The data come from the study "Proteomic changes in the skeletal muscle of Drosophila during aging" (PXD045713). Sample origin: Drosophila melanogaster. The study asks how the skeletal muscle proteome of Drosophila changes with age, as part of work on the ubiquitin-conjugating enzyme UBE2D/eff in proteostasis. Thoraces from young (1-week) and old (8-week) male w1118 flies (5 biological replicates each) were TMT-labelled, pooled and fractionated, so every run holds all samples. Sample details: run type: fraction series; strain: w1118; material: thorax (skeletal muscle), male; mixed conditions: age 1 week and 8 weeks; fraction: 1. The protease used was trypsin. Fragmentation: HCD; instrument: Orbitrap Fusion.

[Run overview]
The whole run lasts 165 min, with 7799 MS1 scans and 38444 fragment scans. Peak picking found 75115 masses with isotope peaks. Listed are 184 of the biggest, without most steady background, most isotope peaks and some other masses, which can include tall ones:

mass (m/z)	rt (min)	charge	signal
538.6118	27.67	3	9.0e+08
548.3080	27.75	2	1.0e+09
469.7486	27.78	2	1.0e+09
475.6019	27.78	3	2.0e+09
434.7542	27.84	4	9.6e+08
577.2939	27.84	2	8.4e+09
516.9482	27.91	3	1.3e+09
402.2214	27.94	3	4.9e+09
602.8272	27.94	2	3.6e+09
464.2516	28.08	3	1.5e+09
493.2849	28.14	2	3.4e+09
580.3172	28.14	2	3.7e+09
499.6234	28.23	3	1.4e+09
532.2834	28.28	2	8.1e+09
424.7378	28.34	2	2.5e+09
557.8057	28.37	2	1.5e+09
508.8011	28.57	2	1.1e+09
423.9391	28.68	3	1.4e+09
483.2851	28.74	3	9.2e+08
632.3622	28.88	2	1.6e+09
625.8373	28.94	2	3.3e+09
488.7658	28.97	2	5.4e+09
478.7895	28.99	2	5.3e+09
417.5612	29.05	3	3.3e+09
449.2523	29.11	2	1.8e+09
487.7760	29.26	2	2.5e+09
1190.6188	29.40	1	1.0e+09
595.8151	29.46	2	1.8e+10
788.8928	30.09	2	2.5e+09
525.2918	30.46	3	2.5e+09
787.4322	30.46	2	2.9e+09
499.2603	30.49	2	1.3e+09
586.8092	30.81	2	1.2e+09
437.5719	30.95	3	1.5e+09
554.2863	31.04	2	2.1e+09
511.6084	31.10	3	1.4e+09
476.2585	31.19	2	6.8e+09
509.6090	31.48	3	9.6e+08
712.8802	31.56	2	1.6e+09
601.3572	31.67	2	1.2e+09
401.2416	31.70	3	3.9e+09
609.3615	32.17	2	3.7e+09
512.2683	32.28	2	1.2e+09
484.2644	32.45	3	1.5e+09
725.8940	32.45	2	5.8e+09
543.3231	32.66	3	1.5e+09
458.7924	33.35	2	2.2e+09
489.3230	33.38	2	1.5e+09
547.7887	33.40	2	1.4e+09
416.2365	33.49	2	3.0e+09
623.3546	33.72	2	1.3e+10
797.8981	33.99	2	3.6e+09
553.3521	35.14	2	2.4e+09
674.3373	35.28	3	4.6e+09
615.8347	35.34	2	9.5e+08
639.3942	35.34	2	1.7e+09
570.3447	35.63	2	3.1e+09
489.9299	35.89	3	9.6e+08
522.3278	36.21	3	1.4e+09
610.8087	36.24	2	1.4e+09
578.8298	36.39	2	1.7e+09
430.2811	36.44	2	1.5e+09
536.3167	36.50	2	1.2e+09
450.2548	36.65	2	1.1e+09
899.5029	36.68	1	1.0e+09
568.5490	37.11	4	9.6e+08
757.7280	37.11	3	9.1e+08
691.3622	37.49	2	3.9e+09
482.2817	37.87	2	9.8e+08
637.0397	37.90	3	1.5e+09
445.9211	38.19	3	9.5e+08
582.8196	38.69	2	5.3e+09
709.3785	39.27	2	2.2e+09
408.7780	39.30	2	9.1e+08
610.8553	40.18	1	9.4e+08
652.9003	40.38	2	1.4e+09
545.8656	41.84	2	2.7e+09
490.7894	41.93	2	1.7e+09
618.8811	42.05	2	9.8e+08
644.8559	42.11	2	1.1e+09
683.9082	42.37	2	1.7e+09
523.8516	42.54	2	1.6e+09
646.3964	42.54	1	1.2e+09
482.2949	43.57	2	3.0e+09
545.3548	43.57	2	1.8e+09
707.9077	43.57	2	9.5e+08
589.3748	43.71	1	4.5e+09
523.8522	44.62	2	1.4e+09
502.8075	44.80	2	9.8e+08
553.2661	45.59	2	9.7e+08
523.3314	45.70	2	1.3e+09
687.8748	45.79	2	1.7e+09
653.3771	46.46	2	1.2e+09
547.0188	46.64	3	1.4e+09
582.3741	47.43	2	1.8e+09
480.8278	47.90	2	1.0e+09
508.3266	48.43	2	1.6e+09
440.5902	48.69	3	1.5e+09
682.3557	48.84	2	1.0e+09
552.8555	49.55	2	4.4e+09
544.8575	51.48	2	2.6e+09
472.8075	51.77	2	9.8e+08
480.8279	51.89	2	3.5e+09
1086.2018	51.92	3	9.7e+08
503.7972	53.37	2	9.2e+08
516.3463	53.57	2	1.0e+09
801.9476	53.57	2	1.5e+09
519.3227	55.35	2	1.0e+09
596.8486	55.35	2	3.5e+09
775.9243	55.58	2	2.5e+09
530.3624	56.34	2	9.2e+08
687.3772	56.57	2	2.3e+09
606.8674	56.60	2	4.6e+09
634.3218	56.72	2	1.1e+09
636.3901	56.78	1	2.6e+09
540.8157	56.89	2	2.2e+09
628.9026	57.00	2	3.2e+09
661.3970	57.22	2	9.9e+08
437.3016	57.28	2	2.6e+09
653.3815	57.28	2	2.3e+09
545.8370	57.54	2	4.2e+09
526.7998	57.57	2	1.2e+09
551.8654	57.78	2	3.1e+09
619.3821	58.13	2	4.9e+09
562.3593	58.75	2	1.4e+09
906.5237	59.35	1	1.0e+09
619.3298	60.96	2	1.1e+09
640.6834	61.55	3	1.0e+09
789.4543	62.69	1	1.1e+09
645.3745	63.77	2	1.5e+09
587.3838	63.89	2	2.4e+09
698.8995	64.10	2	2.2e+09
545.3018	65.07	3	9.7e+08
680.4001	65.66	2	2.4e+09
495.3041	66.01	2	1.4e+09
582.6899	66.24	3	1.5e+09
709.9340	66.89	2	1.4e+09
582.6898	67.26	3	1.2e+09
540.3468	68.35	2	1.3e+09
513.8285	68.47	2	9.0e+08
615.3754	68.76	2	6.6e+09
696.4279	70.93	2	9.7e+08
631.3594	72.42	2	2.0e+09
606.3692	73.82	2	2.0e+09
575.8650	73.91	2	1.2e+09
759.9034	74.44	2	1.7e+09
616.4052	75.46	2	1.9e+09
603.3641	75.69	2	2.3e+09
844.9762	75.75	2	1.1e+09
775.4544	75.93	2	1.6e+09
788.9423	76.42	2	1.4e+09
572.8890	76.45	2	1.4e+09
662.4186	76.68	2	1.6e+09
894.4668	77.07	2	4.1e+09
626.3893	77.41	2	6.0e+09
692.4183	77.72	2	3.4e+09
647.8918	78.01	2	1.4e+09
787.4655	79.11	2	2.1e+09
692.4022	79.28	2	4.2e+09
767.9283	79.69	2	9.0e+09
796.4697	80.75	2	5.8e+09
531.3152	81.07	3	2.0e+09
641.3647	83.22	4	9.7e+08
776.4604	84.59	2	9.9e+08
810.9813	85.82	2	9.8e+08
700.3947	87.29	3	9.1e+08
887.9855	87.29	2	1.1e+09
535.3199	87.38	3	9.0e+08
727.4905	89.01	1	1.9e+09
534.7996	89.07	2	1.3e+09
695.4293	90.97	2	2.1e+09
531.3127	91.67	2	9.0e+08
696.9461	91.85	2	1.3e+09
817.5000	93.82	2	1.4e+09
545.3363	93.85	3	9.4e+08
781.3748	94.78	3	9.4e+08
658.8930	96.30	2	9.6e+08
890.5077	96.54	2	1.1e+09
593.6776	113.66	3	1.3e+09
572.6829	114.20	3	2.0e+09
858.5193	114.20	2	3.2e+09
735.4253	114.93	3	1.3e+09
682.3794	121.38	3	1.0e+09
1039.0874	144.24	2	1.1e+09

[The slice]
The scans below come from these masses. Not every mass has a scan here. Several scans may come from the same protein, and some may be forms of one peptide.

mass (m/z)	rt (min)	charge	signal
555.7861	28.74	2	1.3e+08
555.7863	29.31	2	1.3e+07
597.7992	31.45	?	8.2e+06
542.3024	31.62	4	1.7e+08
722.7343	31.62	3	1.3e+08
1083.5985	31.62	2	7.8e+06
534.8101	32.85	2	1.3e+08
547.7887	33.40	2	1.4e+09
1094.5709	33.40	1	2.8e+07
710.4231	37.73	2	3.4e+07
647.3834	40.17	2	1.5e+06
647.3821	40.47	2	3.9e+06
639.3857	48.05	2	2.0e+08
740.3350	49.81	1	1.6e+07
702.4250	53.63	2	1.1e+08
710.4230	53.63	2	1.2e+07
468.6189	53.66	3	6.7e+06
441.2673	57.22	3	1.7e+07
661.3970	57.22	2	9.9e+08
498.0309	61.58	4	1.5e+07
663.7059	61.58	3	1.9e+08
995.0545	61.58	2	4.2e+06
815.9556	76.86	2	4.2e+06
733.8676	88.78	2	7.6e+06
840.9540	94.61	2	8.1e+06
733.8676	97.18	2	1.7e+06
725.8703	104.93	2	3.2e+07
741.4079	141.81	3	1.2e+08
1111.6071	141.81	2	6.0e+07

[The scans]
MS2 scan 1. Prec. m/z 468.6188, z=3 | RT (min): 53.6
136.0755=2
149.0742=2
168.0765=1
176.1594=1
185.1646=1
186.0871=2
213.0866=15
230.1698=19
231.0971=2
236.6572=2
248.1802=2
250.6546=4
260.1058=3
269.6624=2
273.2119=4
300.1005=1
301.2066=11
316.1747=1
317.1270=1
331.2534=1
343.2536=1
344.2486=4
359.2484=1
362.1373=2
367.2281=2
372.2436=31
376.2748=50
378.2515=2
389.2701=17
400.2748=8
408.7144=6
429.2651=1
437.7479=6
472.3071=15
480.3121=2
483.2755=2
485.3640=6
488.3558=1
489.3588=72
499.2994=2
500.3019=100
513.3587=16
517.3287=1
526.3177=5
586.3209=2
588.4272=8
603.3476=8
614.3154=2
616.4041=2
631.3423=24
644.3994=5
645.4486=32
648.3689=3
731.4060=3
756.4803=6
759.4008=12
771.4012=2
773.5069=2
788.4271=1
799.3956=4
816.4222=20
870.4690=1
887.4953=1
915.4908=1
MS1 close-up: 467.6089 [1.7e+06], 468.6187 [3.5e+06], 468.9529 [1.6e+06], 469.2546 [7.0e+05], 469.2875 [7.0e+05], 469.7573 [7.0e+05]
Sequences that fit:
* [TMT6plex]-AAQMQGVLK[TMT6plex] | 0.99
From: Short stop, isoform H (shot, A1Z9J3)
Peak identities: 500.3019 b3, 489.3588 y2, 376.2748 y1, 645.4486 y4, 372.2436 b2, 631.3423 b4, 816.4222 b6, 230.1698 intact tag, 472.3071 a3, 759.4008 b5, 301.2066 b1, 603.3476 a4, 588.4272 y3, 756.4803 y5-NH3, 344.2486 a2, 273.2119 a1, 799.3956 b6-NH3, 731.4060 a5, 260.1058 int QM, 614.3154 b4-NH3, 773.5069 y5, 186.0871 int QG, 483.2755 b3-NH3, 359.2484 y1-NH3, 788.4271 a6, 887.4953 a7, 317.1270 int MQG, 915.4908 b7

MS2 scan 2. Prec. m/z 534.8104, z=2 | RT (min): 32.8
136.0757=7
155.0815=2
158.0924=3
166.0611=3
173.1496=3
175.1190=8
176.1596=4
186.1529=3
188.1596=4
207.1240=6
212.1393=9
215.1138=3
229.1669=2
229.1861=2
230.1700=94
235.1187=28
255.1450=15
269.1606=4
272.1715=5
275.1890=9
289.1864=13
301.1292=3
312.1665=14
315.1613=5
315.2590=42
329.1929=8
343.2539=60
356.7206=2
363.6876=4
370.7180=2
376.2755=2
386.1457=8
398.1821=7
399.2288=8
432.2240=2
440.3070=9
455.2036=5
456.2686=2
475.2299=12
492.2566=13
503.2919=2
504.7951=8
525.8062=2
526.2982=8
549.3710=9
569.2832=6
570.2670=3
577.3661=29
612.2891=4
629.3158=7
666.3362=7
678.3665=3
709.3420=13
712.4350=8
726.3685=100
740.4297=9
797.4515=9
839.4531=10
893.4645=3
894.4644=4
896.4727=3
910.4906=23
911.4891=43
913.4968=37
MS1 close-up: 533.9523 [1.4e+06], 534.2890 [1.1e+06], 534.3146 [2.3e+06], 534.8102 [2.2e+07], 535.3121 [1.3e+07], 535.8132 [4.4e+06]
Sequences that fit:
* [TMT6plex]-LPHYGPR | 0.99
From: Short stop, isoform H (shot, A1Z9J3)
Peak identities: 726.3685 y6, 230.1700 intact tag, 343.2539 b1, 315.2590 a1, 577.3661 b3, 235.1187 int PH, 255.1450 y2-NH3, 312.1665 y3-NH3, 492.2566 y4, 709.3420 y6-NH3, 475.2299 y4-NH3, 440.3070 b2, 740.4297 b4, 549.3710 a3, 797.4515 b5, 399.2288 b5 2+, 712.4350 a4, 175.1190 y1, 329.1929 y3, 526.2982 precursor-NH3 2+, 398.1821 int PHY, 136.0757 imm Y, 629.3158 y5, 207.1240 int PH-CO, 455.2036 int PHYG, 315.1613 y5 2+, 272.1715 y2, 363.6876 y6 2+, 612.2891 y5-NH3, 301.1292 int HY, 158.0924 y1-NH3, 370.7180 b4 2+, 525.8062 precursor-H2O 2+, 155.0815 int GP

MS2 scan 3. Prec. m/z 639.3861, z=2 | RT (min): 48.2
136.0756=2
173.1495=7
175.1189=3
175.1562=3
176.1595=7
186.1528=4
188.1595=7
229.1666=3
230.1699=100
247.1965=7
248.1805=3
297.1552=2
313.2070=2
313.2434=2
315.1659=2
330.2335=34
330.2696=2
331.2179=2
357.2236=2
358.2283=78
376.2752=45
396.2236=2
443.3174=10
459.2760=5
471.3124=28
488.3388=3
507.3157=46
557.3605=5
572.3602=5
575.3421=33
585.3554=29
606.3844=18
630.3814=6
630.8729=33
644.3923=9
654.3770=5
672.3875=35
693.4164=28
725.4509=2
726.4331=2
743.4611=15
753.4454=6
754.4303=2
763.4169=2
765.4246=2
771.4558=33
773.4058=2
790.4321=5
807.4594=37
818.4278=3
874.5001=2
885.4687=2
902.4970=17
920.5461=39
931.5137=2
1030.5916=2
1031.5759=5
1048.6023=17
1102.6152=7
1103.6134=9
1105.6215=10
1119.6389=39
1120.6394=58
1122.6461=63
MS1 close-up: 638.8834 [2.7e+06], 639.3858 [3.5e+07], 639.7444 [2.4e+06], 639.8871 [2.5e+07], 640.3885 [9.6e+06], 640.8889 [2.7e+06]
Sequences that fit:
* [TMT6plex]-QLNSVMK[TMT6plex] | 0.99
From: Short stop, isoform H (shot, A1Z9J3)
Peak identities: 230.1699 intact tag, 358.2283 b1, 507.3157 y2, 376.2752 y1, 920.5461 y6, 807.4594 y5, 672.3875 b4, 330.2335 a1, 630.8729 precursor-NH3 2+, 771.4558 b5, 585.3554 b3, 471.3124 b2, 693.4164 y4, 606.3844 y3, 902.4970 b6, 743.4611 a5, 443.3174 a2, 644.3923 a4, 753.4454 b5-H2O, 630.3814 precursor-H2O 2+, 557.3605 a3, 790.4321 y5-NH3, 654.3770 b4-H2O, 874.5001 a6, 315.1659 int LNS, 297.1552 int LNS-H2O, 754.4303 b5-NH3, 885.4687 b6-NH3

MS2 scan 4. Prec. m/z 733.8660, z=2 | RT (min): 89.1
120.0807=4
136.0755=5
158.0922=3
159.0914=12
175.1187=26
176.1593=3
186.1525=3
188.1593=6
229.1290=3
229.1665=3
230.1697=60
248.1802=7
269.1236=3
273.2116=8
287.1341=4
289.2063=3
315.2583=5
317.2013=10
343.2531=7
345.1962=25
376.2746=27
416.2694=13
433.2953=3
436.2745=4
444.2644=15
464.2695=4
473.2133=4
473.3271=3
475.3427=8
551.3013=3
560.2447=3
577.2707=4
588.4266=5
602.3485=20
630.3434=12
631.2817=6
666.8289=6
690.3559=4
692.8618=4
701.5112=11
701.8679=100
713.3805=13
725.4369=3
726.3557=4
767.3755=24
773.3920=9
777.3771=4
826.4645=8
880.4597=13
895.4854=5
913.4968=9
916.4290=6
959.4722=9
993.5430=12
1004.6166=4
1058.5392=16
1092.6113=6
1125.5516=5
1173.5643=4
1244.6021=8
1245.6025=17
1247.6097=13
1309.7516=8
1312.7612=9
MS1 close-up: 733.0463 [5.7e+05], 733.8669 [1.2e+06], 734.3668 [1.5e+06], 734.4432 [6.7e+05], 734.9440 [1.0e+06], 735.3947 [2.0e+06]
Sequences that fit:
* [TMT6plex]-DVWM[Oxidation]LSWER | 0.99
From: Short stop, isoform H (shot, A1Z9J3)
Peak identities: 701.8679 precursor-CH4SO 2+, 230.1697 intact tag, 175.1187 y1, 345.1962 b1, 602.3485 a3, 1058.5392 y8-CH4SO, 444.2644 b2, 713.3805 b4-CH4SO, 416.2694 a2, 159.0914 imm W, 630.3434 b3, 317.2013 a1, 913.4968 b6-CH4SO, 959.4722 y7-CH4SO, 773.3920 y6-CH4SO, 826.4645 b5-CH4SO, 690.3559 y5, 473.2133 y3-NH3, 777.3771 b4, 287.1341 y2-NH3, 577.2707 y4, 158.0922 y1-NH3, 560.2447 y4-NH3

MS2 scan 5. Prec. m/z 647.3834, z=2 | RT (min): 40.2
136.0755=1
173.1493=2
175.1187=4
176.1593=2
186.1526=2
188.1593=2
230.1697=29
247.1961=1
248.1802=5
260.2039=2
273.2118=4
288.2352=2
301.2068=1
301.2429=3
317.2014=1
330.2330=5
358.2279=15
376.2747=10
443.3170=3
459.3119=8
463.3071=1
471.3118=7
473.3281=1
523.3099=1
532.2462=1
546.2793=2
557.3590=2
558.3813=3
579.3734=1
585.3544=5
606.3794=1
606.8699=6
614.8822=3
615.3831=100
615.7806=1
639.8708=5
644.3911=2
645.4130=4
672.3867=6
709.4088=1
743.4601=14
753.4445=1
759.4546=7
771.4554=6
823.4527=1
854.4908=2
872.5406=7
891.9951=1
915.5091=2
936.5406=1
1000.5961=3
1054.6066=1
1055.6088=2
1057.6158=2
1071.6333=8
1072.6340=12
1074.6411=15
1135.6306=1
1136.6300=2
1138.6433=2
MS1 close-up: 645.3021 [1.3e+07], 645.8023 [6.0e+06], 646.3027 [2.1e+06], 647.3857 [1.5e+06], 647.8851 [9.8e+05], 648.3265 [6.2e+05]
Relative to scan 3, this peptide measures about 15.99 Da heavier. Recurring here: that scan's b1, b2, b3, b4, b5 and y1. Moved by the same mass: that scan's y2 to 523.3099, y4 to 709.4088, y5 to 823.4527, y6 to 936.5406.
Sequences that fit:
* [TMT6plex]-QLNSVM[Oxidation]K[TMT6plex] | 0.99
From: Short stop, isoform H (shot, A1Z9J3)
Peak identities: 615.3831 precursor-CH4SO 2+, 230.1697 intact tag, 358.2279 b1, 743.4601 a5, 376.2747 y1, 459.3119 y2-CH4SO, 872.5406 y6-CH4SO, 759.4546 y5-CH4SO, 471.3118 b2, 672.3867 b4, 771.4554 b5, 585.3544 b3, 330.2330 a1, 645.4130 y4-CH4SO, 558.3813 y3-CH4SO, 443.3170 a2, 644.3911 a4, 557.3590 a3, 854.4908 b6-CH4SO, 936.5406 y6, 523.3099 y2, 823.4527 y5, 753.4445 b5-H2O, 709.4088 y4

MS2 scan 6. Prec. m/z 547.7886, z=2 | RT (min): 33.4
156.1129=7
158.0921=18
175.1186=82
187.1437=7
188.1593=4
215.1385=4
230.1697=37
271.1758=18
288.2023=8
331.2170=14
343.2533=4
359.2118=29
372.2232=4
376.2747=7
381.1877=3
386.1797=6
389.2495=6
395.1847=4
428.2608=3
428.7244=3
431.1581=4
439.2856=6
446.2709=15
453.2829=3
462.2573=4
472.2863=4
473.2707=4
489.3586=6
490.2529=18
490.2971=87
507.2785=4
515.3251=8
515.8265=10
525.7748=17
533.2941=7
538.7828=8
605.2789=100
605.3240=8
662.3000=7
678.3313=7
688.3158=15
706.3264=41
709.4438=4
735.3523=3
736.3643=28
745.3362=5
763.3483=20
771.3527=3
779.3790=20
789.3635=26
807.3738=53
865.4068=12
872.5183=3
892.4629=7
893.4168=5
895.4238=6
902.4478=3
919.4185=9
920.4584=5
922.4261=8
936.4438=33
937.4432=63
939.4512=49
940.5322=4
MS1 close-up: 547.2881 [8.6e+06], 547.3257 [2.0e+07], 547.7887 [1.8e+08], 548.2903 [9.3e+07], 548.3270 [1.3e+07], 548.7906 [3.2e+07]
Sequences that fit:
* [TMT6plex]-EMDTTLR | 0.99
From: Short stop, isoform H (shot, A1Z9J3)
Peak identities: 605.2789 b3, 490.2971 y4, 175.1186 y1, 807.3738 b5, 706.3264 b4, 230.1697 intact tag, 359.2118 b1, 736.3643 y6, 789.3635 b5-H2O, 779.3790 a5, 271.1758 y2-NH3, 158.0921 y1-NH3, 490.2529 b2, 688.3158 b4-H2O, 331.2170 a1, 538.7828 precursor-H2O 2+, 288.2023 y2, 605.3240 y5, 187.1437 int TL-CO, 892.4629 a6, 678.3313 a4, 389.2495 y3, 920.4584 b6, 462.2573 a2, 472.2863 y4-H2O, 215.1385 int TL, 372.2232 y3-NH3, 473.2707 y4-NH3, 902.4478 b6-H2O

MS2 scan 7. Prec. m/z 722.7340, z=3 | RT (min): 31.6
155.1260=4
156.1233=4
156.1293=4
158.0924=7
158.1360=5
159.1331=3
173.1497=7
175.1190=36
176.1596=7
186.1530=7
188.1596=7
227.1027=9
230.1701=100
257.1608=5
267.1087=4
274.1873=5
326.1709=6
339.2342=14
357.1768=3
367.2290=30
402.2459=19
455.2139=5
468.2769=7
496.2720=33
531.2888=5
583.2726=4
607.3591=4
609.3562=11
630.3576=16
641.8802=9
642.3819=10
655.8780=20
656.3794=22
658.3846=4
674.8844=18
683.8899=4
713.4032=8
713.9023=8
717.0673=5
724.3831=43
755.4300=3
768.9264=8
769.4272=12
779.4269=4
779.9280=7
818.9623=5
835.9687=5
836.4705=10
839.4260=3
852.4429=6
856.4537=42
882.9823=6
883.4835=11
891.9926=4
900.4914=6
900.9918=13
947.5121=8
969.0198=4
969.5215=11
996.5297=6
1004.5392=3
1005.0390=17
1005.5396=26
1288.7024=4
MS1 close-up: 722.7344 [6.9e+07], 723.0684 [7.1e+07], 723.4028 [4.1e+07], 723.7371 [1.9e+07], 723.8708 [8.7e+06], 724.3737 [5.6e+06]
Sequences that fit:
* [TMT6plex]-HEIDQTK[TMT6plex]PEVEQVR | 0.99
From: Short stop, isoform H (shot, A1Z9J3)
Peak identities: 230.1701 intact tag, 724.3831 b4, 856.4537 y7, 175.1190 y1, 496.2720 b2, 367.2290 b1, 656.3794 b7 2+ iso1, 655.8780 b7 2+, 402.2459 y3, 630.3576 y5, 339.2342 a1, 769.4272 b9 2+ iso1, 883.4835 b11 2+ iso1, 609.3562 b3, 227.1027 int PE, 768.9264 b9 2+, 713.9023 y10-NH3 2+ iso1, 713.4032 y10-NH3 2+, 158.0924 y1-NH3, 779.9280 y11 2+ iso1, 468.2769 a2, 326.1709 int PEV, 852.4429 b5, 882.9823 b11 2+, 900.4914 y13 2+, 257.1608 y2-NH3, 717.0673 precursor-NH3 3+, 531.2888 y4, 835.9687 y12 2+, 274.1873 y2, 455.2139 int PEVE, 607.3591 y8 2+, 779.4269 y11 2+, 583.2726 int PEVEQ, 357.1768 int IDQ, 839.4260 y7-NH3

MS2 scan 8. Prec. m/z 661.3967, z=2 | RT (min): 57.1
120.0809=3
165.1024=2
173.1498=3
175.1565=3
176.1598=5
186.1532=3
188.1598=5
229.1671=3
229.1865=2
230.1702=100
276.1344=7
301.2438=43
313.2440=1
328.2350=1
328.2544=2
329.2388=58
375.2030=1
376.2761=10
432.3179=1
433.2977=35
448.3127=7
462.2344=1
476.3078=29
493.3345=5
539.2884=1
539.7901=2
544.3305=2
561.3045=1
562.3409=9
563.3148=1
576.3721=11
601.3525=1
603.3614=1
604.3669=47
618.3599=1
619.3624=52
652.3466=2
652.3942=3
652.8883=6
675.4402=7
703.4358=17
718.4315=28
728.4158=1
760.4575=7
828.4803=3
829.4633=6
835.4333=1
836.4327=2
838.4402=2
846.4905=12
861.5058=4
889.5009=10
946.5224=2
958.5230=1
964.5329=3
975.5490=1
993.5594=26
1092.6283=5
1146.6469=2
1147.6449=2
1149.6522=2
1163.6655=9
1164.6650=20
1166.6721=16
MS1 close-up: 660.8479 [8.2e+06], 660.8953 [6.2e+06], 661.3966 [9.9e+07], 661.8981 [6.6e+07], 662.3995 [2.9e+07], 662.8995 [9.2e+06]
Sequences that fit:
* [TMT6plex]-VFQVGEGK[TMT6plex] | 0.99
From: Short stop, isoform H (shot, A1Z9J3)
Peak identities: 230.1702 intact tag, 329.2388 b1, 619.3624 y4, 604.3669 b3, 301.2438 a1, 433.2977 y2, 476.3078 b2, 718.4315 y5, 993.5594 y7, 703.4358 b4, 846.4905 y6, 576.3721 a3, 376.2761 y1, 889.5009 b6, 562.3409 y3, 276.1344 int FQ, 675.4402 a4, 760.4575 b5, 448.3127 a2, 829.4633 y6-NH3, 652.8883 precursor-NH3 2+, 861.5058 a6, 652.3942 precursor-H2O 2+, 120.0809 imm F, 828.4803 y6-H2O, 946.5224 b7, 544.3305 y3-H2O, 375.2030 int FQV, 975.5490 y7-H2O, 601.3525 y4-H2O

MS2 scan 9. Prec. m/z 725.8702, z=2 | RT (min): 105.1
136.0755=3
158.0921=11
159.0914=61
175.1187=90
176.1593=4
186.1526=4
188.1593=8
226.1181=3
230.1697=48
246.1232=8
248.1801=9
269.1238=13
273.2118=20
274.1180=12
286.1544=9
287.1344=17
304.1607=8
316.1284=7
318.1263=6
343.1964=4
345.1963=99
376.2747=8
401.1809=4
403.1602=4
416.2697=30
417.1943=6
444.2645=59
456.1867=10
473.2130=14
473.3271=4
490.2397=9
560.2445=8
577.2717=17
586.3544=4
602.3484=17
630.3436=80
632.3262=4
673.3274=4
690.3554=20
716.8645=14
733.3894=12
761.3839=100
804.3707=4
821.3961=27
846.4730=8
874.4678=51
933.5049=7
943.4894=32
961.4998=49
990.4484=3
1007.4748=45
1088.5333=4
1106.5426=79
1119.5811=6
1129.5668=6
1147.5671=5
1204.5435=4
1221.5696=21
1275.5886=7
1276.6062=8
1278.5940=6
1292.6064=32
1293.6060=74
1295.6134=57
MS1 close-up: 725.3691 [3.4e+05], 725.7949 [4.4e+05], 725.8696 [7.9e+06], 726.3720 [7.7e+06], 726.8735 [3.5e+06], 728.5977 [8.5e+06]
Relative to scan 4, this peptide measures about 15.99 Da lighter. The peaks in common include scan 4's b1, b2, b3, y1, y4 and y5. Moved by the same mass: scan 4's b4 to 761.3839.
Sequences that fit:
* [TMT6plex]-DVWMLSWER | 0.99
From: Short stop, isoform H (shot, A1Z9J3)
Peak identities: 761.3839 b4, 345.1963 b1, 175.1187 y1, 630.3436 b3, 1106.5426 y8, 159.0914 imm W, 444.2645 b2, 874.4678 b5, 961.4998 b6, 230.1697 intact tag, 1007.4748 y7, 943.4894 b6-H2O, 416.2697 a2, 821.3961 y6, 690.3554 y5, 287.1344 y2-NH3, 577.2717 y4, 602.3484 a3, 473.2130 y3-NH3, 716.8645 precursor-H2O 2+, 733.3894 a4, 274.1180 int SW, 158.0921 y1-NH3, 490.2397 y3, 286.1544 int VW, 246.1232 int SW-CO, 560.2445 y4-NH3, 304.1607 y2, 846.4730 a5, 933.5049 a6, 316.1284 int WE, 417.1943 int VWM, 1129.5668 b7-H2O, 318.1263 int WM, 403.1602 int SWE, 804.3707 y6-NH3, 673.3274 y5-NH3, 1088.5333 y8-H2O, 990.4484 y7-NH3

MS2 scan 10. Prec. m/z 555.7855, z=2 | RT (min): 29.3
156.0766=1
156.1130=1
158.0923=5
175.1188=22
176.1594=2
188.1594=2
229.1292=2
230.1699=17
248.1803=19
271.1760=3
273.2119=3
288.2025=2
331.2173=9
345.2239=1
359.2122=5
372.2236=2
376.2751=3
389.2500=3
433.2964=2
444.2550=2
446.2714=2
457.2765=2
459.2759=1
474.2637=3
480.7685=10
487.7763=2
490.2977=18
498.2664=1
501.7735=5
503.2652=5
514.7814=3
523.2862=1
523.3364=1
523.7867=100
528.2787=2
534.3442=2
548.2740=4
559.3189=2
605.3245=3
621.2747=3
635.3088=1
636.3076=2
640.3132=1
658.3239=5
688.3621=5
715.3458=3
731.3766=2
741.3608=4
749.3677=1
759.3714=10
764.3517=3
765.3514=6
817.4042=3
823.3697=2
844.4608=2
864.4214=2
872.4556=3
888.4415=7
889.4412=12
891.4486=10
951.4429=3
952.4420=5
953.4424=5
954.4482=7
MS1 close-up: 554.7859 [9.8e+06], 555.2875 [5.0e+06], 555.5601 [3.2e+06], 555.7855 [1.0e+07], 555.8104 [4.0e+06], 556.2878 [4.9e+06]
Relative to scan 6, the neutral mass is about 15.99 Da heavier. The peaks in common include that scan's b1, y1, y2, y3, y4 and y5. Moved by the same mass: scan 6's b3 to 621.2747, b5 to 823.3697.
Sequences that fit:
* [TMT6plex]-EM[Oxidation]DTTLR | 0.99
From: Short stop, isoform H (shot, A1Z9J3)
Peak identities: 523.7867 precursor-CH4SO 2+, 175.1188 y1, 490.2977 y4, 230.1699 intact tag, 759.3714 b5-CH4SO, 331.2173 a1, 688.3621 y6-CH4SO, 359.2122 b1, 658.3239 b4-CH4SO, 158.0923 y1-NH3, 271.1760 y2-NH3, 605.3245 y5, 621.2747 b3, 872.4556 b6-CH4SO, 389.2500 y3, 823.3697 b5, 288.2025 y2, 372.2236 y3-NH3

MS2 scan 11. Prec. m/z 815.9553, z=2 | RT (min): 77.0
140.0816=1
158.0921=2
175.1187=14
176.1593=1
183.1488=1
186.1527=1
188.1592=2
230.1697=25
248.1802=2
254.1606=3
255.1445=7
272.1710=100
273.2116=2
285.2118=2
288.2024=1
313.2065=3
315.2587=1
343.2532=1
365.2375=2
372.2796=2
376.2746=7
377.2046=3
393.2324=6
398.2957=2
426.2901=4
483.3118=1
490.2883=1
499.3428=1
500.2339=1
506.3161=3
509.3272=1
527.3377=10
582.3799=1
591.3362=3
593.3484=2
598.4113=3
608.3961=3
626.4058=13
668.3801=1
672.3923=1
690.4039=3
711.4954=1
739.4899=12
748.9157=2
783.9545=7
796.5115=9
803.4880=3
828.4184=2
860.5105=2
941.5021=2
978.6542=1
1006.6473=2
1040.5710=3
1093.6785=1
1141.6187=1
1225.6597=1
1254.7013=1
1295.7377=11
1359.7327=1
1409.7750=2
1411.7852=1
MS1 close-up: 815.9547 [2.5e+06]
Sequences that fit:
* [TMT6plex]-M[Oxidation]LTVLGPISSDPR | 0.99
From: Short stop, isoform H (shot, A1Z9J3)
Peak identities: 272.1710 y2, 230.1697 intact tag, 175.1187 y1, 626.4058 b4-CH4SO, 739.4899 b5-CH4SO, 1295.7377 b11-CH4SO, 527.3377 b3-CH4SO, 796.5115 b6-CH4SO, 255.1445 y2-NH3, 783.9545 precursor-CH4SO 2+, 426.2901 b2-CH4SO, 377.2046 b1, 690.4039 b4, 591.3362 b3, 803.4880 b5, 1040.5710 y10, 254.1606 y2-H2O, 1006.6473 b8-CH4SO, 158.0921 y1-NH3, 860.5105 b6, 941.5021 y9, 828.4184 y8, 1254.7013 y12, 1141.6187 y11, 500.2339 int PISSD, 1093.6785 b9-CH4SO, 1359.7327 b11, 672.3923 b4-H2O, 490.2883 b2

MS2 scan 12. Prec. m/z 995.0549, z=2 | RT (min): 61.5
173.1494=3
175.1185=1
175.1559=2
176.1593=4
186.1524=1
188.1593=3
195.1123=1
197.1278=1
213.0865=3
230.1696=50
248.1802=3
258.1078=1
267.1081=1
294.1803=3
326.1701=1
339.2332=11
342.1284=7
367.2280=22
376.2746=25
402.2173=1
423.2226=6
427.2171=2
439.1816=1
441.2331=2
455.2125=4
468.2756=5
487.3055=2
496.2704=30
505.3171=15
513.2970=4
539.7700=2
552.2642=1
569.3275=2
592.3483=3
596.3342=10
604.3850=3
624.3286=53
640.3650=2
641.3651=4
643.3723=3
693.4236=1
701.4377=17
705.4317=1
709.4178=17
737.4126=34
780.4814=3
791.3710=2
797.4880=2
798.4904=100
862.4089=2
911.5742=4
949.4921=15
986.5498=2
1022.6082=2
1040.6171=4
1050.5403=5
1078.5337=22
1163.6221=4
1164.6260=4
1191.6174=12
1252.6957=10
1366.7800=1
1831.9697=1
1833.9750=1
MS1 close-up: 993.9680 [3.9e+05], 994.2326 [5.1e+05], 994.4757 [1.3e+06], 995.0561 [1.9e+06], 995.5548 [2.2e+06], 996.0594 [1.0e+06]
Sequences that fit:
* [TMT6plex]-HEQLPDEIPPVEK[TMT6plex] | 0.99
From: Short stop, isoform H (shot, A1Z9J3)
Peak identities: 798.4904 y5, 624.3286 b3, 230.1696 intact tag, 737.4126 b4, 496.2704 b2, 376.2746 y1, 1078.5337 b7, 367.2280 b1, 701.4377 y4, 709.4178 a4, 949.4921 b6, 505.3171 y2, 1191.6174 b8, 339.2332 a1, 596.3342 a3, 1252.6957 y9, 342.1284 int PDE, 423.2226 int PPVE, 1050.5403 a7, 468.2756 a2, 455.2125 int LPDE, 1164.6260 a8 iso1, 1040.6171 y7, 911.5742 y6, 1163.6221 a8, 294.1803 int PPV, 213.0865 int PD, 604.3850 y3, 780.4814 y5-H2O, 487.3055 y2-H2O, 539.7700 b7 2+, 986.5498 precursor-NH3 2+, 1022.6082 y7-H2O, 197.1278 int PV, 552.2642 int PDEIP, 326.1701 int LPD, 258.1078 int EQ, 195.1123 int PP

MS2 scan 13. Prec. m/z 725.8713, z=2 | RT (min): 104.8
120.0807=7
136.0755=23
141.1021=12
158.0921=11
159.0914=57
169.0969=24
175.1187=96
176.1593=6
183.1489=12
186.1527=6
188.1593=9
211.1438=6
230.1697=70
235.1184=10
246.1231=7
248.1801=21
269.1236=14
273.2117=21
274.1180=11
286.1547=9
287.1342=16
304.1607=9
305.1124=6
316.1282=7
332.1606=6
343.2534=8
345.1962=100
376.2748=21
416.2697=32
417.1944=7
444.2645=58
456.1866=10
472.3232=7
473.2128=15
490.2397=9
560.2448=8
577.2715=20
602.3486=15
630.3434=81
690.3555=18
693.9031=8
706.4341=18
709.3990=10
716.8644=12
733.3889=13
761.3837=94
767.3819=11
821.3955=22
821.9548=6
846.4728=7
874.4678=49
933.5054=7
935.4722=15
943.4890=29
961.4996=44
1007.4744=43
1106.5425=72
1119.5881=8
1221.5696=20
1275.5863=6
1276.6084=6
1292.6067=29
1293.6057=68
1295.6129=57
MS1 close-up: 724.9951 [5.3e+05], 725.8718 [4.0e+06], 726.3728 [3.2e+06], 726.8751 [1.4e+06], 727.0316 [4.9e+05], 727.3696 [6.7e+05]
Same precursor as scan 9 and at about the same time. Shared peaks include that scan's y1, y2, y3, y4, y5, y6, y7 and y8.
Sequences that fit:
* [TMT6plex]-DVWMLSWER | 0.99
From: Short stop, isoform H (shot, A1Z9J3)
Peak identities: 345.1962 b1, 175.1187 y1, 761.3837 b4, 630.3434 b3, 1106.5425 y8, 230.1697 intact tag, 444.2645 b2, 159.0914 imm W, 874.4678 b5, 961.4996 b6, 1007.4744 y7, 416.2697 a2, 943.4890 b6-H2O, 821.3955 y6, 577.2715 y4, 690.3555 y5, 287.1342 y2-NH3, 602.3486 a3, 473.2128 y3-NH3, 733.3889 a4, 716.8644 precursor-H2O 2+, 158.0921 y1-NH3, 274.1180 int SW, 490.2397 y3, 286.1547 int VW, 304.1607 y2, 560.2448 y4-NH3, 417.1944 int VWM, 246.1231 int SW-CO, 933.5054 a6, 316.1282 int WE, 846.4728 a5, 332.1606 int MLS

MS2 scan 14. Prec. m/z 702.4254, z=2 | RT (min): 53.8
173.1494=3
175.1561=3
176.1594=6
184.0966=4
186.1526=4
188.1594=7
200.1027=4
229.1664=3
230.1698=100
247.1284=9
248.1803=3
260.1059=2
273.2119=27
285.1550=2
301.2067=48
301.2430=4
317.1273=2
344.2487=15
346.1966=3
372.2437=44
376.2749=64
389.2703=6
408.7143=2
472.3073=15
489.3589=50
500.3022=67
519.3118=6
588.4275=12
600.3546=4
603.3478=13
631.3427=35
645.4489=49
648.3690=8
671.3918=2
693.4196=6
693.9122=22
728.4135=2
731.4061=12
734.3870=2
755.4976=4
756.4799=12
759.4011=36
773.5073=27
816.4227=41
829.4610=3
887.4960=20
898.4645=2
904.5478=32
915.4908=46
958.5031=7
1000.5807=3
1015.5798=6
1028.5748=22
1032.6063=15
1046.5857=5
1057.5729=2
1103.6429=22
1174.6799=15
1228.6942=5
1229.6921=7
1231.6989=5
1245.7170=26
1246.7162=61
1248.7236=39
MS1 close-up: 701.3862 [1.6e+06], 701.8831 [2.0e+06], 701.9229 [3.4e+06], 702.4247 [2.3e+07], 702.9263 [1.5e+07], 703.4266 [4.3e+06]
The same neutral mass as scan 1, in a different charge state and at about the same time. The peaks in common include scan 1's b5, b6, b7, y1, y2, y3, y4 and y5.
Sequences that fit:
* [TMT6plex]-AAQMQGVLK[TMT6plex] | 0.99
From: Short stop, isoform H (shot, A1Z9J3)
Peak identities: 230.1698 intact tag, 500.3022 b3, 376.2749 y1, 489.3589 y2, 645.4489 y4, 301.2067 b1, 915.4908 b7, 372.2437 b2, 816.4227 b6, 759.4011 b5, 631.3427 b4, 904.5478 y6, 773.5073 y5, 273.2119 a1, 1028.5748 b8, 1103.6429 y8, 693.9122 precursor-NH3 2+, 887.4960 a7, 472.3073 a3, 344.2487 a2, 1032.6063 y7, 603.3478 a4, 588.4275 y3, 731.4061 a5, 756.4799 y5-NH3, 1015.5798 y7-NH3, 693.4196 precursor-H2O 2+, 200.1027 int AQ, 1000.5807 a8, 898.4645 b7-NH3, 260.1059 int QM, 285.1550 int QGV, 317.1273 int MQG

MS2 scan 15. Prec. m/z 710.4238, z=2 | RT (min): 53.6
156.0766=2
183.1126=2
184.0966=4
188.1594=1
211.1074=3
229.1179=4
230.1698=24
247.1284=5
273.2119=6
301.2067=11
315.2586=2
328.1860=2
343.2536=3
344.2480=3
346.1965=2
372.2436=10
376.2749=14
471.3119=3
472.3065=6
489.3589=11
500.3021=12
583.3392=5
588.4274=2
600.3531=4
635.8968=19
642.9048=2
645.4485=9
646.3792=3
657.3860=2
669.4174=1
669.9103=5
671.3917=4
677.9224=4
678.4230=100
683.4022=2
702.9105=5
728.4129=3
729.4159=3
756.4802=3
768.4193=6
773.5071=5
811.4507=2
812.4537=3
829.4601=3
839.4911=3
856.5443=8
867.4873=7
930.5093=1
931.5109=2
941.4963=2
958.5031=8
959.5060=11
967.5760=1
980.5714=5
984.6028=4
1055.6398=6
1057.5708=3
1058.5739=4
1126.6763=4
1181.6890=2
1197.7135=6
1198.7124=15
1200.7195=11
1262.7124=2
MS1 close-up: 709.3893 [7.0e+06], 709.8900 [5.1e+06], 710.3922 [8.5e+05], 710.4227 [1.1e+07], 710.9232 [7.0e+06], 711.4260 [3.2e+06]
Against scan 14, this peptide measures about 16.00 Da heavier. Shared peaks include that scan's b1, b2, b3, y1, y2, y3, y4 and y5.
Sequences that fit:
* [TMT6plex]-AAQM[Oxidation]QGVLK[TMT6plex] | 0.99
From: Short stop, isoform H (shot, A1Z9J3)
Peak identities: 678.4230 precursor-CH4SO 2+, 230.1698 intact tag, 376.2749 y1, 500.3021 b3, 301.2067 b1, 489.3589 y2, 372.2436 b2, 645.4485 y4, 856.5443 y6-CH4SO, 867.4873 b7-CH4SO, 273.2119 a1, 472.3065 a3, 1055.6398 y8-CH4SO, 768.4193 b6-CH4SO, 773.5071 y5, 980.5714 b8-CH4SO, 583.3392 b4-CH4SO, 984.6028 y7-CH4SO, 756.4802 y5-NH3, 344.2480 a2, 588.4274 y3

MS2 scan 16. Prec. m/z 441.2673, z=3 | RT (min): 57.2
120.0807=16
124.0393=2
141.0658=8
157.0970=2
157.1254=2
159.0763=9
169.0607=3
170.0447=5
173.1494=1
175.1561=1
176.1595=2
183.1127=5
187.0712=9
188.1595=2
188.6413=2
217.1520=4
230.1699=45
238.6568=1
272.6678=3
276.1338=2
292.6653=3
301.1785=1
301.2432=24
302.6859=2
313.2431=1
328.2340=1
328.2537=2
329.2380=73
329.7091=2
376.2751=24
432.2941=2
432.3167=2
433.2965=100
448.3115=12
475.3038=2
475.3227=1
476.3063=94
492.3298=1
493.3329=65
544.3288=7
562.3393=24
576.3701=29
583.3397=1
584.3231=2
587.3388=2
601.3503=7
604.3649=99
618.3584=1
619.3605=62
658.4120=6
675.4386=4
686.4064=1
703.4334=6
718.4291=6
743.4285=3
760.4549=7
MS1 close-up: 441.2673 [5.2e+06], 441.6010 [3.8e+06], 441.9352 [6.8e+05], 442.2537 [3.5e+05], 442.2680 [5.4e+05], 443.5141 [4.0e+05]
Same neutral mass as scan 8, in a different charge state and at about the same time. The peaks in common include that scan's b3, b4, b5, y1, y2, y3, y4 and y5.
Sequences that fit:
* [TMT6plex]-VFQVGEGK[TMT6plex] | 0.99
From: Short stop, isoform H (shot, A1Z9J3)
Peak identities: 433.2965 y2, 604.3649 b3, 476.3063 b2, 329.2380 b1, 619.3605 y4, 230.1699 intact tag, 576.3701 a3, 562.3393 y3, 376.2751 y1, 301.2432 a1, 120.0807 imm F, 448.3115 a2, 187.0712 int GE, 159.0763 int GE-CO, 601.3503 y4-H2O, 544.3288 y3-H2O, 760.4549 b5, 718.4291 y5, 703.4334 b4, 217.1520 y2 2+, 675.4386 a4, 169.0607 int GE-H2O, 272.6678 y3-H2O 2+, 743.4285 b5-NH3, 587.3388 b3-NH3, 157.0970 int VG, 276.1338 int FQ, 188.6413 y1 2+, 686.4064 b4-NH3, 301.1785 y4-H2O 2+

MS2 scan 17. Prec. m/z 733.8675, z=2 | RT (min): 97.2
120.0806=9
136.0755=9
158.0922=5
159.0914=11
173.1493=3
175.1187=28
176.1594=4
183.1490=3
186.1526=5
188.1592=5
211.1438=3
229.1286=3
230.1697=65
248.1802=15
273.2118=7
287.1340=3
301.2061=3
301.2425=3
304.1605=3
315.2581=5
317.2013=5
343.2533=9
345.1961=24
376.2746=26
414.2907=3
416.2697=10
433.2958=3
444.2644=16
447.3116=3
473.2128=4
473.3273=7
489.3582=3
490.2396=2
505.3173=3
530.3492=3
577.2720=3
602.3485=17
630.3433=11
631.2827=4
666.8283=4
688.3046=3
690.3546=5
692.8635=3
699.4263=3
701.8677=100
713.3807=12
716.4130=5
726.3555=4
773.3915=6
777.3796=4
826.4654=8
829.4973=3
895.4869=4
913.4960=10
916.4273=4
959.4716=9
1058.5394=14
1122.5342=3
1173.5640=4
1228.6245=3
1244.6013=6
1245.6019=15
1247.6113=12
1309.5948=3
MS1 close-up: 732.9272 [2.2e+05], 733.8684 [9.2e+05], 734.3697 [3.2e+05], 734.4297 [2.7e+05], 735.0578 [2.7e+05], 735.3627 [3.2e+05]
The same precursor as scan 4, but 8 min later. Shared peaks include that scan's b1, b2, b3, b4, y1, y4 and y5.
Sequences that fit:
* [TMT6plex]-DVWM[Oxidation]LSWER | 0.99
From: Short stop, isoform H (shot, A1Z9J3)
Peak identities: 701.8677 precursor-CH4SO 2+, 230.1697 intact tag, 175.1187 y1, 345.1961 b1, 602.3485 a3, 444.2644 b2, 1058.5394 y8-CH4SO, 713.3807 b4-CH4SO, 630.3433 b3, 159.0914 imm W, 416.2697 a2, 913.4960 b6-CH4SO, 959.4716 y7-CH4SO, 826.4654 b5-CH4SO, 773.3915 y6-CH4SO, 690.3546 y5, 317.2013 a1, 158.0922 y1-NH3, 777.3796 b4, 473.2128 y3-NH3, 577.2720 y4, 287.1340 y2-NH3, 304.1605 y2, 1122.5342 y8, 1228.6245 b8-CH4SO, 490.2396 y3

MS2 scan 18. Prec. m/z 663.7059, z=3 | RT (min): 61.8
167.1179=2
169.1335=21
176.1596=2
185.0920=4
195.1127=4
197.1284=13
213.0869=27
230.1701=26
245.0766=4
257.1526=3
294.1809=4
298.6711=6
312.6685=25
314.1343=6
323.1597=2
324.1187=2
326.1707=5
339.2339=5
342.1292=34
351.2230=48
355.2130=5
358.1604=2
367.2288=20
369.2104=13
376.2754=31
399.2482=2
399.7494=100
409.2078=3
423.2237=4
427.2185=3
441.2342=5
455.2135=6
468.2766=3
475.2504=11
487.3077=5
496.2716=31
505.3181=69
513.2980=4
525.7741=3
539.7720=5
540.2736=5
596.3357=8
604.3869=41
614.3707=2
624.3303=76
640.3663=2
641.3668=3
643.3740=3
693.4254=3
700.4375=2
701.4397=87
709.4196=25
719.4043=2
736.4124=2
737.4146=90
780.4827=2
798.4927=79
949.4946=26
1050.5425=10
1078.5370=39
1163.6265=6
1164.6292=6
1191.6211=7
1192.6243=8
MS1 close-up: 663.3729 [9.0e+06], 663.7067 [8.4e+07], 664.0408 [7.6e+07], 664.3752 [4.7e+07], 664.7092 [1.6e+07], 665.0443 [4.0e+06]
The same neutral mass as scan 12, at another charge and at about the same time. The peaks in common include scan 12's b7, b7 2+, b8, y1, y2, y3, y4 and y5.
Sequences that fit:
* [TMT6plex]-HEQLPDEIPPVEK[TMT6plex] | 0.99
From: Short stop, isoform H (shot, A1Z9J3)
Peak identities: 399.7494 y5 2+, 737.4146 b4, 701.4397 y4, 798.4927 y5, 624.3303 b3, 505.3181 y2, 351.2230 y4 2+, 604.3869 y3, 1078.5370 b7, 342.1292 int PDE, 376.2754 y1, 496.2716 b2, 213.0869 int PD, 230.1701 intact tag, 949.4946 b6, 312.6685 b3 2+, 709.4196 a4, 169.1335 int PV-CO, 367.2288 b1, 369.2104 b4 2+, 197.1284 int PV, 475.2504 b6 2+, 1050.5425 a7, 1192.6243 b8 iso1, 596.3357 a3, 1191.6211 b8, 1164.6292 a8 iso1, 455.2135 int LPDE, 1163.6265 a8, 326.1707 int LPD, 540.2736 b7 2+ iso1, 539.7720 b7 2+, 487.3077 y2-H2O, 339.2339 a1, 423.2237 int PPVE, 195.1127 int PP, 185.0920 int PD-CO, 245.0766 int DE, 294.1809 y3-NH3 2+, 468.2766 a2, 167.1179 int PP-CO, 324.1187 int PDE-H2O, 358.1604 int DEI, 719.4043 b4-H2O, 780.4827 y5-H2O

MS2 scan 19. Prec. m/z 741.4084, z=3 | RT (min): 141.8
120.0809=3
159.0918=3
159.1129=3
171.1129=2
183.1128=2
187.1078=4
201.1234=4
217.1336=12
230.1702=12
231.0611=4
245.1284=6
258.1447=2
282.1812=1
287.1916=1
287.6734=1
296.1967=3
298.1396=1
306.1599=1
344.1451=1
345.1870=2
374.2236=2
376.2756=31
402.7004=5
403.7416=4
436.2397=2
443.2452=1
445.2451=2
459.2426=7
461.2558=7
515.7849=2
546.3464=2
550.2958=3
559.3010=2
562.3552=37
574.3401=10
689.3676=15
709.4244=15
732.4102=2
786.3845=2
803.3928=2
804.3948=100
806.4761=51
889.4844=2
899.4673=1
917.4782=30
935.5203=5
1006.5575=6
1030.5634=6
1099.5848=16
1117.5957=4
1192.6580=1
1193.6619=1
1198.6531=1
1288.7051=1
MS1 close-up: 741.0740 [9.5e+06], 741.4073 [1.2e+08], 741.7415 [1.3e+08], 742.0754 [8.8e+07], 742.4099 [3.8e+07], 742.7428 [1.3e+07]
Sequences that fit:
* [TMT6plex]-GSSLDDILSVAEPFWK[TMT6plex] | 0.99
From: Short stop, isoform H (shot, A1Z9J3)
Peak identities: 804.3948 b6, 806.4761 y4, 562.3552 y2, 376.2756 y1, 917.4782 b7, 1099.5848 b9-H2O, 709.4244 y3, 689.3676 b5, 230.1702 intact tag, 217.1336 int PF-CO, 574.3401 b4, 461.2558 b3, 1006.5575 y6, 1030.5634 b8, 245.1284 int PF, 935.5203 y5, 403.7416 y4 2+, 187.1078 int SV, 231.0611 int DD, 201.1234 int SL, 1117.5957 b9, 159.1129 int SV-CO, 159.0918 imm W, 120.0809 imm F, 258.1447 int SVA, 183.1128 int SL-H2O, 786.3845 b6-H2O, 374.2236 b2, 889.4844 a7, 171.1129 int VA, 546.3464 a4, 1193.6619 y8 iso1, 1192.6580 y8, 344.1451 int LDD, 443.2452 b3-H2O, 298.1396 int AEP, 1198.6531 b10-H2O, 287.1916 b1, 899.4673 b7-H2O, 1288.7051 y9-NH3

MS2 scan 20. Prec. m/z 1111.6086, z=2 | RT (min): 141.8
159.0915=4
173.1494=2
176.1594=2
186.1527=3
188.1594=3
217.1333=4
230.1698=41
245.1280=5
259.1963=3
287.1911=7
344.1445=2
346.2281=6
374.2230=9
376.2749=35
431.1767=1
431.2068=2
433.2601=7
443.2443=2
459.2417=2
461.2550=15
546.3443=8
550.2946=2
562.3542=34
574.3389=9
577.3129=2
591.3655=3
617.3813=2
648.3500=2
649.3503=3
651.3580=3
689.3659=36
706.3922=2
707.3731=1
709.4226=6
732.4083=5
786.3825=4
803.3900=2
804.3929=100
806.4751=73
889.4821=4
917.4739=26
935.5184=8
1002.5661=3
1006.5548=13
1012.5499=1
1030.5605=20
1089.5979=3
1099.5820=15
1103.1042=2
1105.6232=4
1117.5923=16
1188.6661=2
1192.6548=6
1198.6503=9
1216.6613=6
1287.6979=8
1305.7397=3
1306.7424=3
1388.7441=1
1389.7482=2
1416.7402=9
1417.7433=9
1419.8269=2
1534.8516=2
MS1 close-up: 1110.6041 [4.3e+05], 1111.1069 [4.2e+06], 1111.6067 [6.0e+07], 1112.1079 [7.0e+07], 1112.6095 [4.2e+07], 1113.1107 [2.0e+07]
Same neutral mass as scan 19, at another charge and at about the same time. Shared peaks include that scan's b9, y1, y2, y3, y4, y5, y6 and y8.
Sequences that fit:
* [TMT6plex]-GSSLDDILSVAEPFWK[TMT6plex] | 0.99
From: Short stop, isoform H (shot, A1Z9J3)
Peak identities: 804.3929 b6, 806.4751 y4, 230.1698 intact tag, 689.3659 b5, 376.2749 y1, 562.3542 y2, 917.4739 b7, 1030.5605 b8, 1117.5923 b9, 461.2550 b3, 1099.5820 b9-H2O, 1006.5548 y6, 574.3389 b4, 1417.7433 b12 iso1, 1416.7402 b12, 374.2230 b2, 1198.6503 b10-H2O, 1287.6979 b11, 546.3443 a4, 935.5184 y5, 287.1911 b1, 433.2601 a3, 1192.6548 y8, 709.4226 y3, 1216.6613 b10, 346.2281 a2, 245.1280 int PF, 786.3825 b6-H2O, 159.0915 imm W, 217.1333 int PF-CO, 1105.6232 y7, 889.4821 a7, 1306.7424 y9 iso1, 1002.5661 a8, 1305.7397 y9, 1089.5979 a9, 259.1963 a1, 1103.1042 precursor-NH3 2+, 1188.6661 a10, 431.2068 int PFW, 344.1445 int LDD, 443.2443 b3-H2O, 1389.7482 a12 iso1, 431.1767 int SLDD, 1012.5499 b8-H2O, 1388.7441 a12

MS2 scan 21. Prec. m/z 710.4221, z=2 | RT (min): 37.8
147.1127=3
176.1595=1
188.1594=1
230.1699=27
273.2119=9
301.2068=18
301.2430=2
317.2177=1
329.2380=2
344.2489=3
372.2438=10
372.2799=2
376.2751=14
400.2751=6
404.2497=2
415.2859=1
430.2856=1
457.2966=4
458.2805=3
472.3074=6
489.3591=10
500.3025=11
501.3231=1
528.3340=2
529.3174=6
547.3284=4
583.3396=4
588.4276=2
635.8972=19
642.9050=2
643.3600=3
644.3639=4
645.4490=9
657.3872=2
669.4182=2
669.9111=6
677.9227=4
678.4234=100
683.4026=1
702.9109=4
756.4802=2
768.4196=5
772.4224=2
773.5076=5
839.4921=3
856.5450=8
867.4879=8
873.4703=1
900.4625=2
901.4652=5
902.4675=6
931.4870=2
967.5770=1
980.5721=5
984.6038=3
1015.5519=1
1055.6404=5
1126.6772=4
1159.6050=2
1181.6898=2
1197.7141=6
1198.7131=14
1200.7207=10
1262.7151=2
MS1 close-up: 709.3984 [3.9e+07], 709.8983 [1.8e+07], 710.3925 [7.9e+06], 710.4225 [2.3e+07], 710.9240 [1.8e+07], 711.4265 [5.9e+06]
The same precursor as scan 15, but 16 min earlier. Recurring here: scan 15's b1, b2, b3, y1, y2, y3, y4 and y5.
Sequences that fit:
* [TMT6plex]-AAQM[Oxidation]QGVLK[TMT6plex] | 0.99
From: Short stop, isoform H (shot, A1Z9J3)
Peak identities: 678.4234 precursor-CH4SO 2+, 230.1699 intact tag, 301.2068 b1, 376.2751 y1, 500.3025 b3, 489.3591 y2, 372.2438 b2, 645.4490 y4, 273.2119 a1, 856.5450 y6-CH4SO, 867.4879 b7-CH4SO, 472.3074 a3, 768.4196 b6-CH4SO, 1055.6404 y8-CH4SO, 773.5076 y5, 980.5721 b8-CH4SO, 583.3396 b4-CH4SO, 984.6038 y7-CH4SO, 344.2489 a2, 588.4276 y3, 756.4802 y5-NH3, 931.4870 b7

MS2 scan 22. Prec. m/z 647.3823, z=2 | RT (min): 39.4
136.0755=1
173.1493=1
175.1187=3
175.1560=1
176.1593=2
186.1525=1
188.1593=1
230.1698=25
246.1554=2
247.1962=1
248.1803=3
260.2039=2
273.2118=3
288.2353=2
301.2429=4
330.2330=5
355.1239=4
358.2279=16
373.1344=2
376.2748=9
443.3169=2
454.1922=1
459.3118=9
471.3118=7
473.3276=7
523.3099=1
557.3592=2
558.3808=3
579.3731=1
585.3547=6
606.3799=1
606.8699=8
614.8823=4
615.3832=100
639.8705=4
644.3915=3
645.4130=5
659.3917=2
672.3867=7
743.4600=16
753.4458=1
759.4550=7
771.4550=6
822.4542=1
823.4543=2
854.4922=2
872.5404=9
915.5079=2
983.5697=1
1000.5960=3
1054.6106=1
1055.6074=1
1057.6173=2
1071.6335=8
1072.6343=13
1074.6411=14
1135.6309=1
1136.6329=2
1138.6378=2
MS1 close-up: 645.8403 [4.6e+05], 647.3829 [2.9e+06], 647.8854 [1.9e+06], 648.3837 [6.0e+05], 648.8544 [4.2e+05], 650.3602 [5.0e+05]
The same precursor as scan 5. The peaks in common include scan 5's b1, b2, b3, b4, b5, y1, y2 and y5.
Sequences that fit:
* [TMT6plex]-QLNSVM[Oxidation]K[TMT6plex] | 0.99
From: Short stop, isoform H (shot, A1Z9J3)
Peak identities: 615.3832 precursor-CH4SO 2+, 230.1698 intact tag, 743.4600 a5, 358.2279 b1, 459.3118 y2-CH4SO, 376.2748 y1, 872.5404 y6-CH4SO, 471.3118 b2, 759.4550 y5-CH4SO, 672.3867 b4, 771.4550 b5, 585.3547 b3, 330.2330 a1, 645.4130 y4-CH4SO, 558.3808 y3-CH4SO, 644.3915 a4, 443.3169 a2, 823.4543 y5, 854.4922 b6-CH4SO, 557.3592 a3, 523.3099 y2, 753.4458 b5-H2O

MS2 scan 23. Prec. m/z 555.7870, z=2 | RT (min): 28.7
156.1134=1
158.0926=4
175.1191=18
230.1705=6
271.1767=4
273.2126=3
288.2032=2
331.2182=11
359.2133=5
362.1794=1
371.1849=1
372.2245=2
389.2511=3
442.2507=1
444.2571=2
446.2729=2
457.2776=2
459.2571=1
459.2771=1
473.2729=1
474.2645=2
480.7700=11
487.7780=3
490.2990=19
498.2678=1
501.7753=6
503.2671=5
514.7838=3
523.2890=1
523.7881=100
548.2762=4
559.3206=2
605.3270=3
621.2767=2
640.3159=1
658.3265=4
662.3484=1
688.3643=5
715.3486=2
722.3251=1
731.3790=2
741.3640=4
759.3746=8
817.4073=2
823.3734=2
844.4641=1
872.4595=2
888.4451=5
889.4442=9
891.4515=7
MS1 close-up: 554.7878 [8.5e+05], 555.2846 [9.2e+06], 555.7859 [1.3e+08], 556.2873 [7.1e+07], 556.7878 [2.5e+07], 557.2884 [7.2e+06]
The same precursor as scan 10. The peaks in common include that scan's b1, b3, b5, y1, y2, y3, y4 and y5.
Sequences that fit:
* [TMT6plex]-EM[Oxidation]DTTLR | 0.99
From: Short stop, isoform H (shot, A1Z9J3)
Peak identities: 523.7881 precursor-CH4SO 2+, 490.2990 y4, 175.1191 y1, 331.2182 a1, 759.3746 b5-CH4SO, 230.1705 intact tag, 359.2133 b1, 688.3643 y6-CH4SO, 271.1767 y2-NH3, 658.3265 b4-CH4SO, 158.0926 y1-NH3, 389.2511 y3, 605.3270 y5, 288.2032 y2, 621.2767 b3, 823.3734 b5, 872.4595 b6-CH4SO, 372.2245 y3-NH3, 473.2729 y4-NH3, 442.2507 b2-CH4SO, 722.3251 b4

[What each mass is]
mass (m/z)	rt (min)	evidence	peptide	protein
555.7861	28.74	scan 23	[TMT6plex]-EM[Oxidation]DTTLR	shot
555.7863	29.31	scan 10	[TMT6plex]-EM[Oxidation]DTTLR	shot
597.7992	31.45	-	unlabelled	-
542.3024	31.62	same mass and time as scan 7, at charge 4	[TMT6plex]-HEIDQTK[TMT6plex]PEVEQVR	shot
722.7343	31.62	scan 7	[TMT6plex]-HEIDQTK[TMT6plex]PEVEQVR	shot
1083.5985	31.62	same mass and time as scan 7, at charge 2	[TMT6plex]-HEIDQTK[TMT6plex]PEVEQVR	shot
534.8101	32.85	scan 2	[TMT6plex]-LPHYGPR	shot
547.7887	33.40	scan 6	[TMT6plex]-EMDTTLR	shot
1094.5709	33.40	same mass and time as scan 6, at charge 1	[TMT6plex]-EMDTTLR	shot
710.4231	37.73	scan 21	[TMT6plex]-AAQM[Oxidation]QGVLK[TMT6plex]	shot
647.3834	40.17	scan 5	[TMT6plex]-QLNSVM[Oxidation]K[TMT6plex]	shot
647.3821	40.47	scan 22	[TMT6plex]-QLNSVM[Oxidation]K[TMT6plex]	shot
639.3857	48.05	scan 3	[TMT6plex]-QLNSVMK[TMT6plex]	shot
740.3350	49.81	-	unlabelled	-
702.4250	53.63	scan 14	[TMT6plex]-AAQMQGVLK[TMT6plex]	shot
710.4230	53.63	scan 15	[TMT6plex]-AAQM[Oxidation]QGVLK[TMT6plex]	shot
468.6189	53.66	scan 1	[TMT6plex]-AAQMQGVLK[TMT6plex]	shot
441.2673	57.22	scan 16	[TMT6plex]-VFQVGEGK[TMT6plex]	shot
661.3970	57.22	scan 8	[TMT6plex]-VFQVGEGK[TMT6plex]	shot
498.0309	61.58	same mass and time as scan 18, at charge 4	[TMT6plex]-HEQLPDEIPPVEK[TMT6plex]	shot
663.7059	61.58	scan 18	[TMT6plex]-HEQLPDEIPPVEK[TMT6plex]	shot
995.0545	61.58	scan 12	[TMT6plex]-HEQLPDEIPPVEK[TMT6plex]	shot
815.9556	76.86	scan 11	[TMT6plex]-M[Oxidation]LTVLGPISSDPR	shot
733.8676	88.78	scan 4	[TMT6plex]-DVWM[Oxidation]LSWER	shot
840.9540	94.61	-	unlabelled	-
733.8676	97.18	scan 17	[TMT6plex]-DVWM[Oxidation]LSWER	shot
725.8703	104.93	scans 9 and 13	[TMT6plex]-DVWMLSWER	shot
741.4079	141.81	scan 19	[TMT6plex]-GSSLDDILSVAEPFWK[TMT6plex]	shot
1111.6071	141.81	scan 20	[TMT6plex]-GSSLDDILSVAEPFWK[TMT6plex]	shot

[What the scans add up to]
- Scans 1, 2, 3, 4, 5, 6, 7, 8, 9, 10, 11, 12, 13, 14, 15, 16, 17, 18, 19, 20, 21, 22 and 23: 10 peptides of Short stop, isoform H (shot, A1Z9J3). These scans cover residues 5814-5826, 6996-7002, 7301-7323, 7357-7370, 8023-8031, 8212-8224, 8296-8302, 8328-8336 and 8471-8478 of its 8805 residues.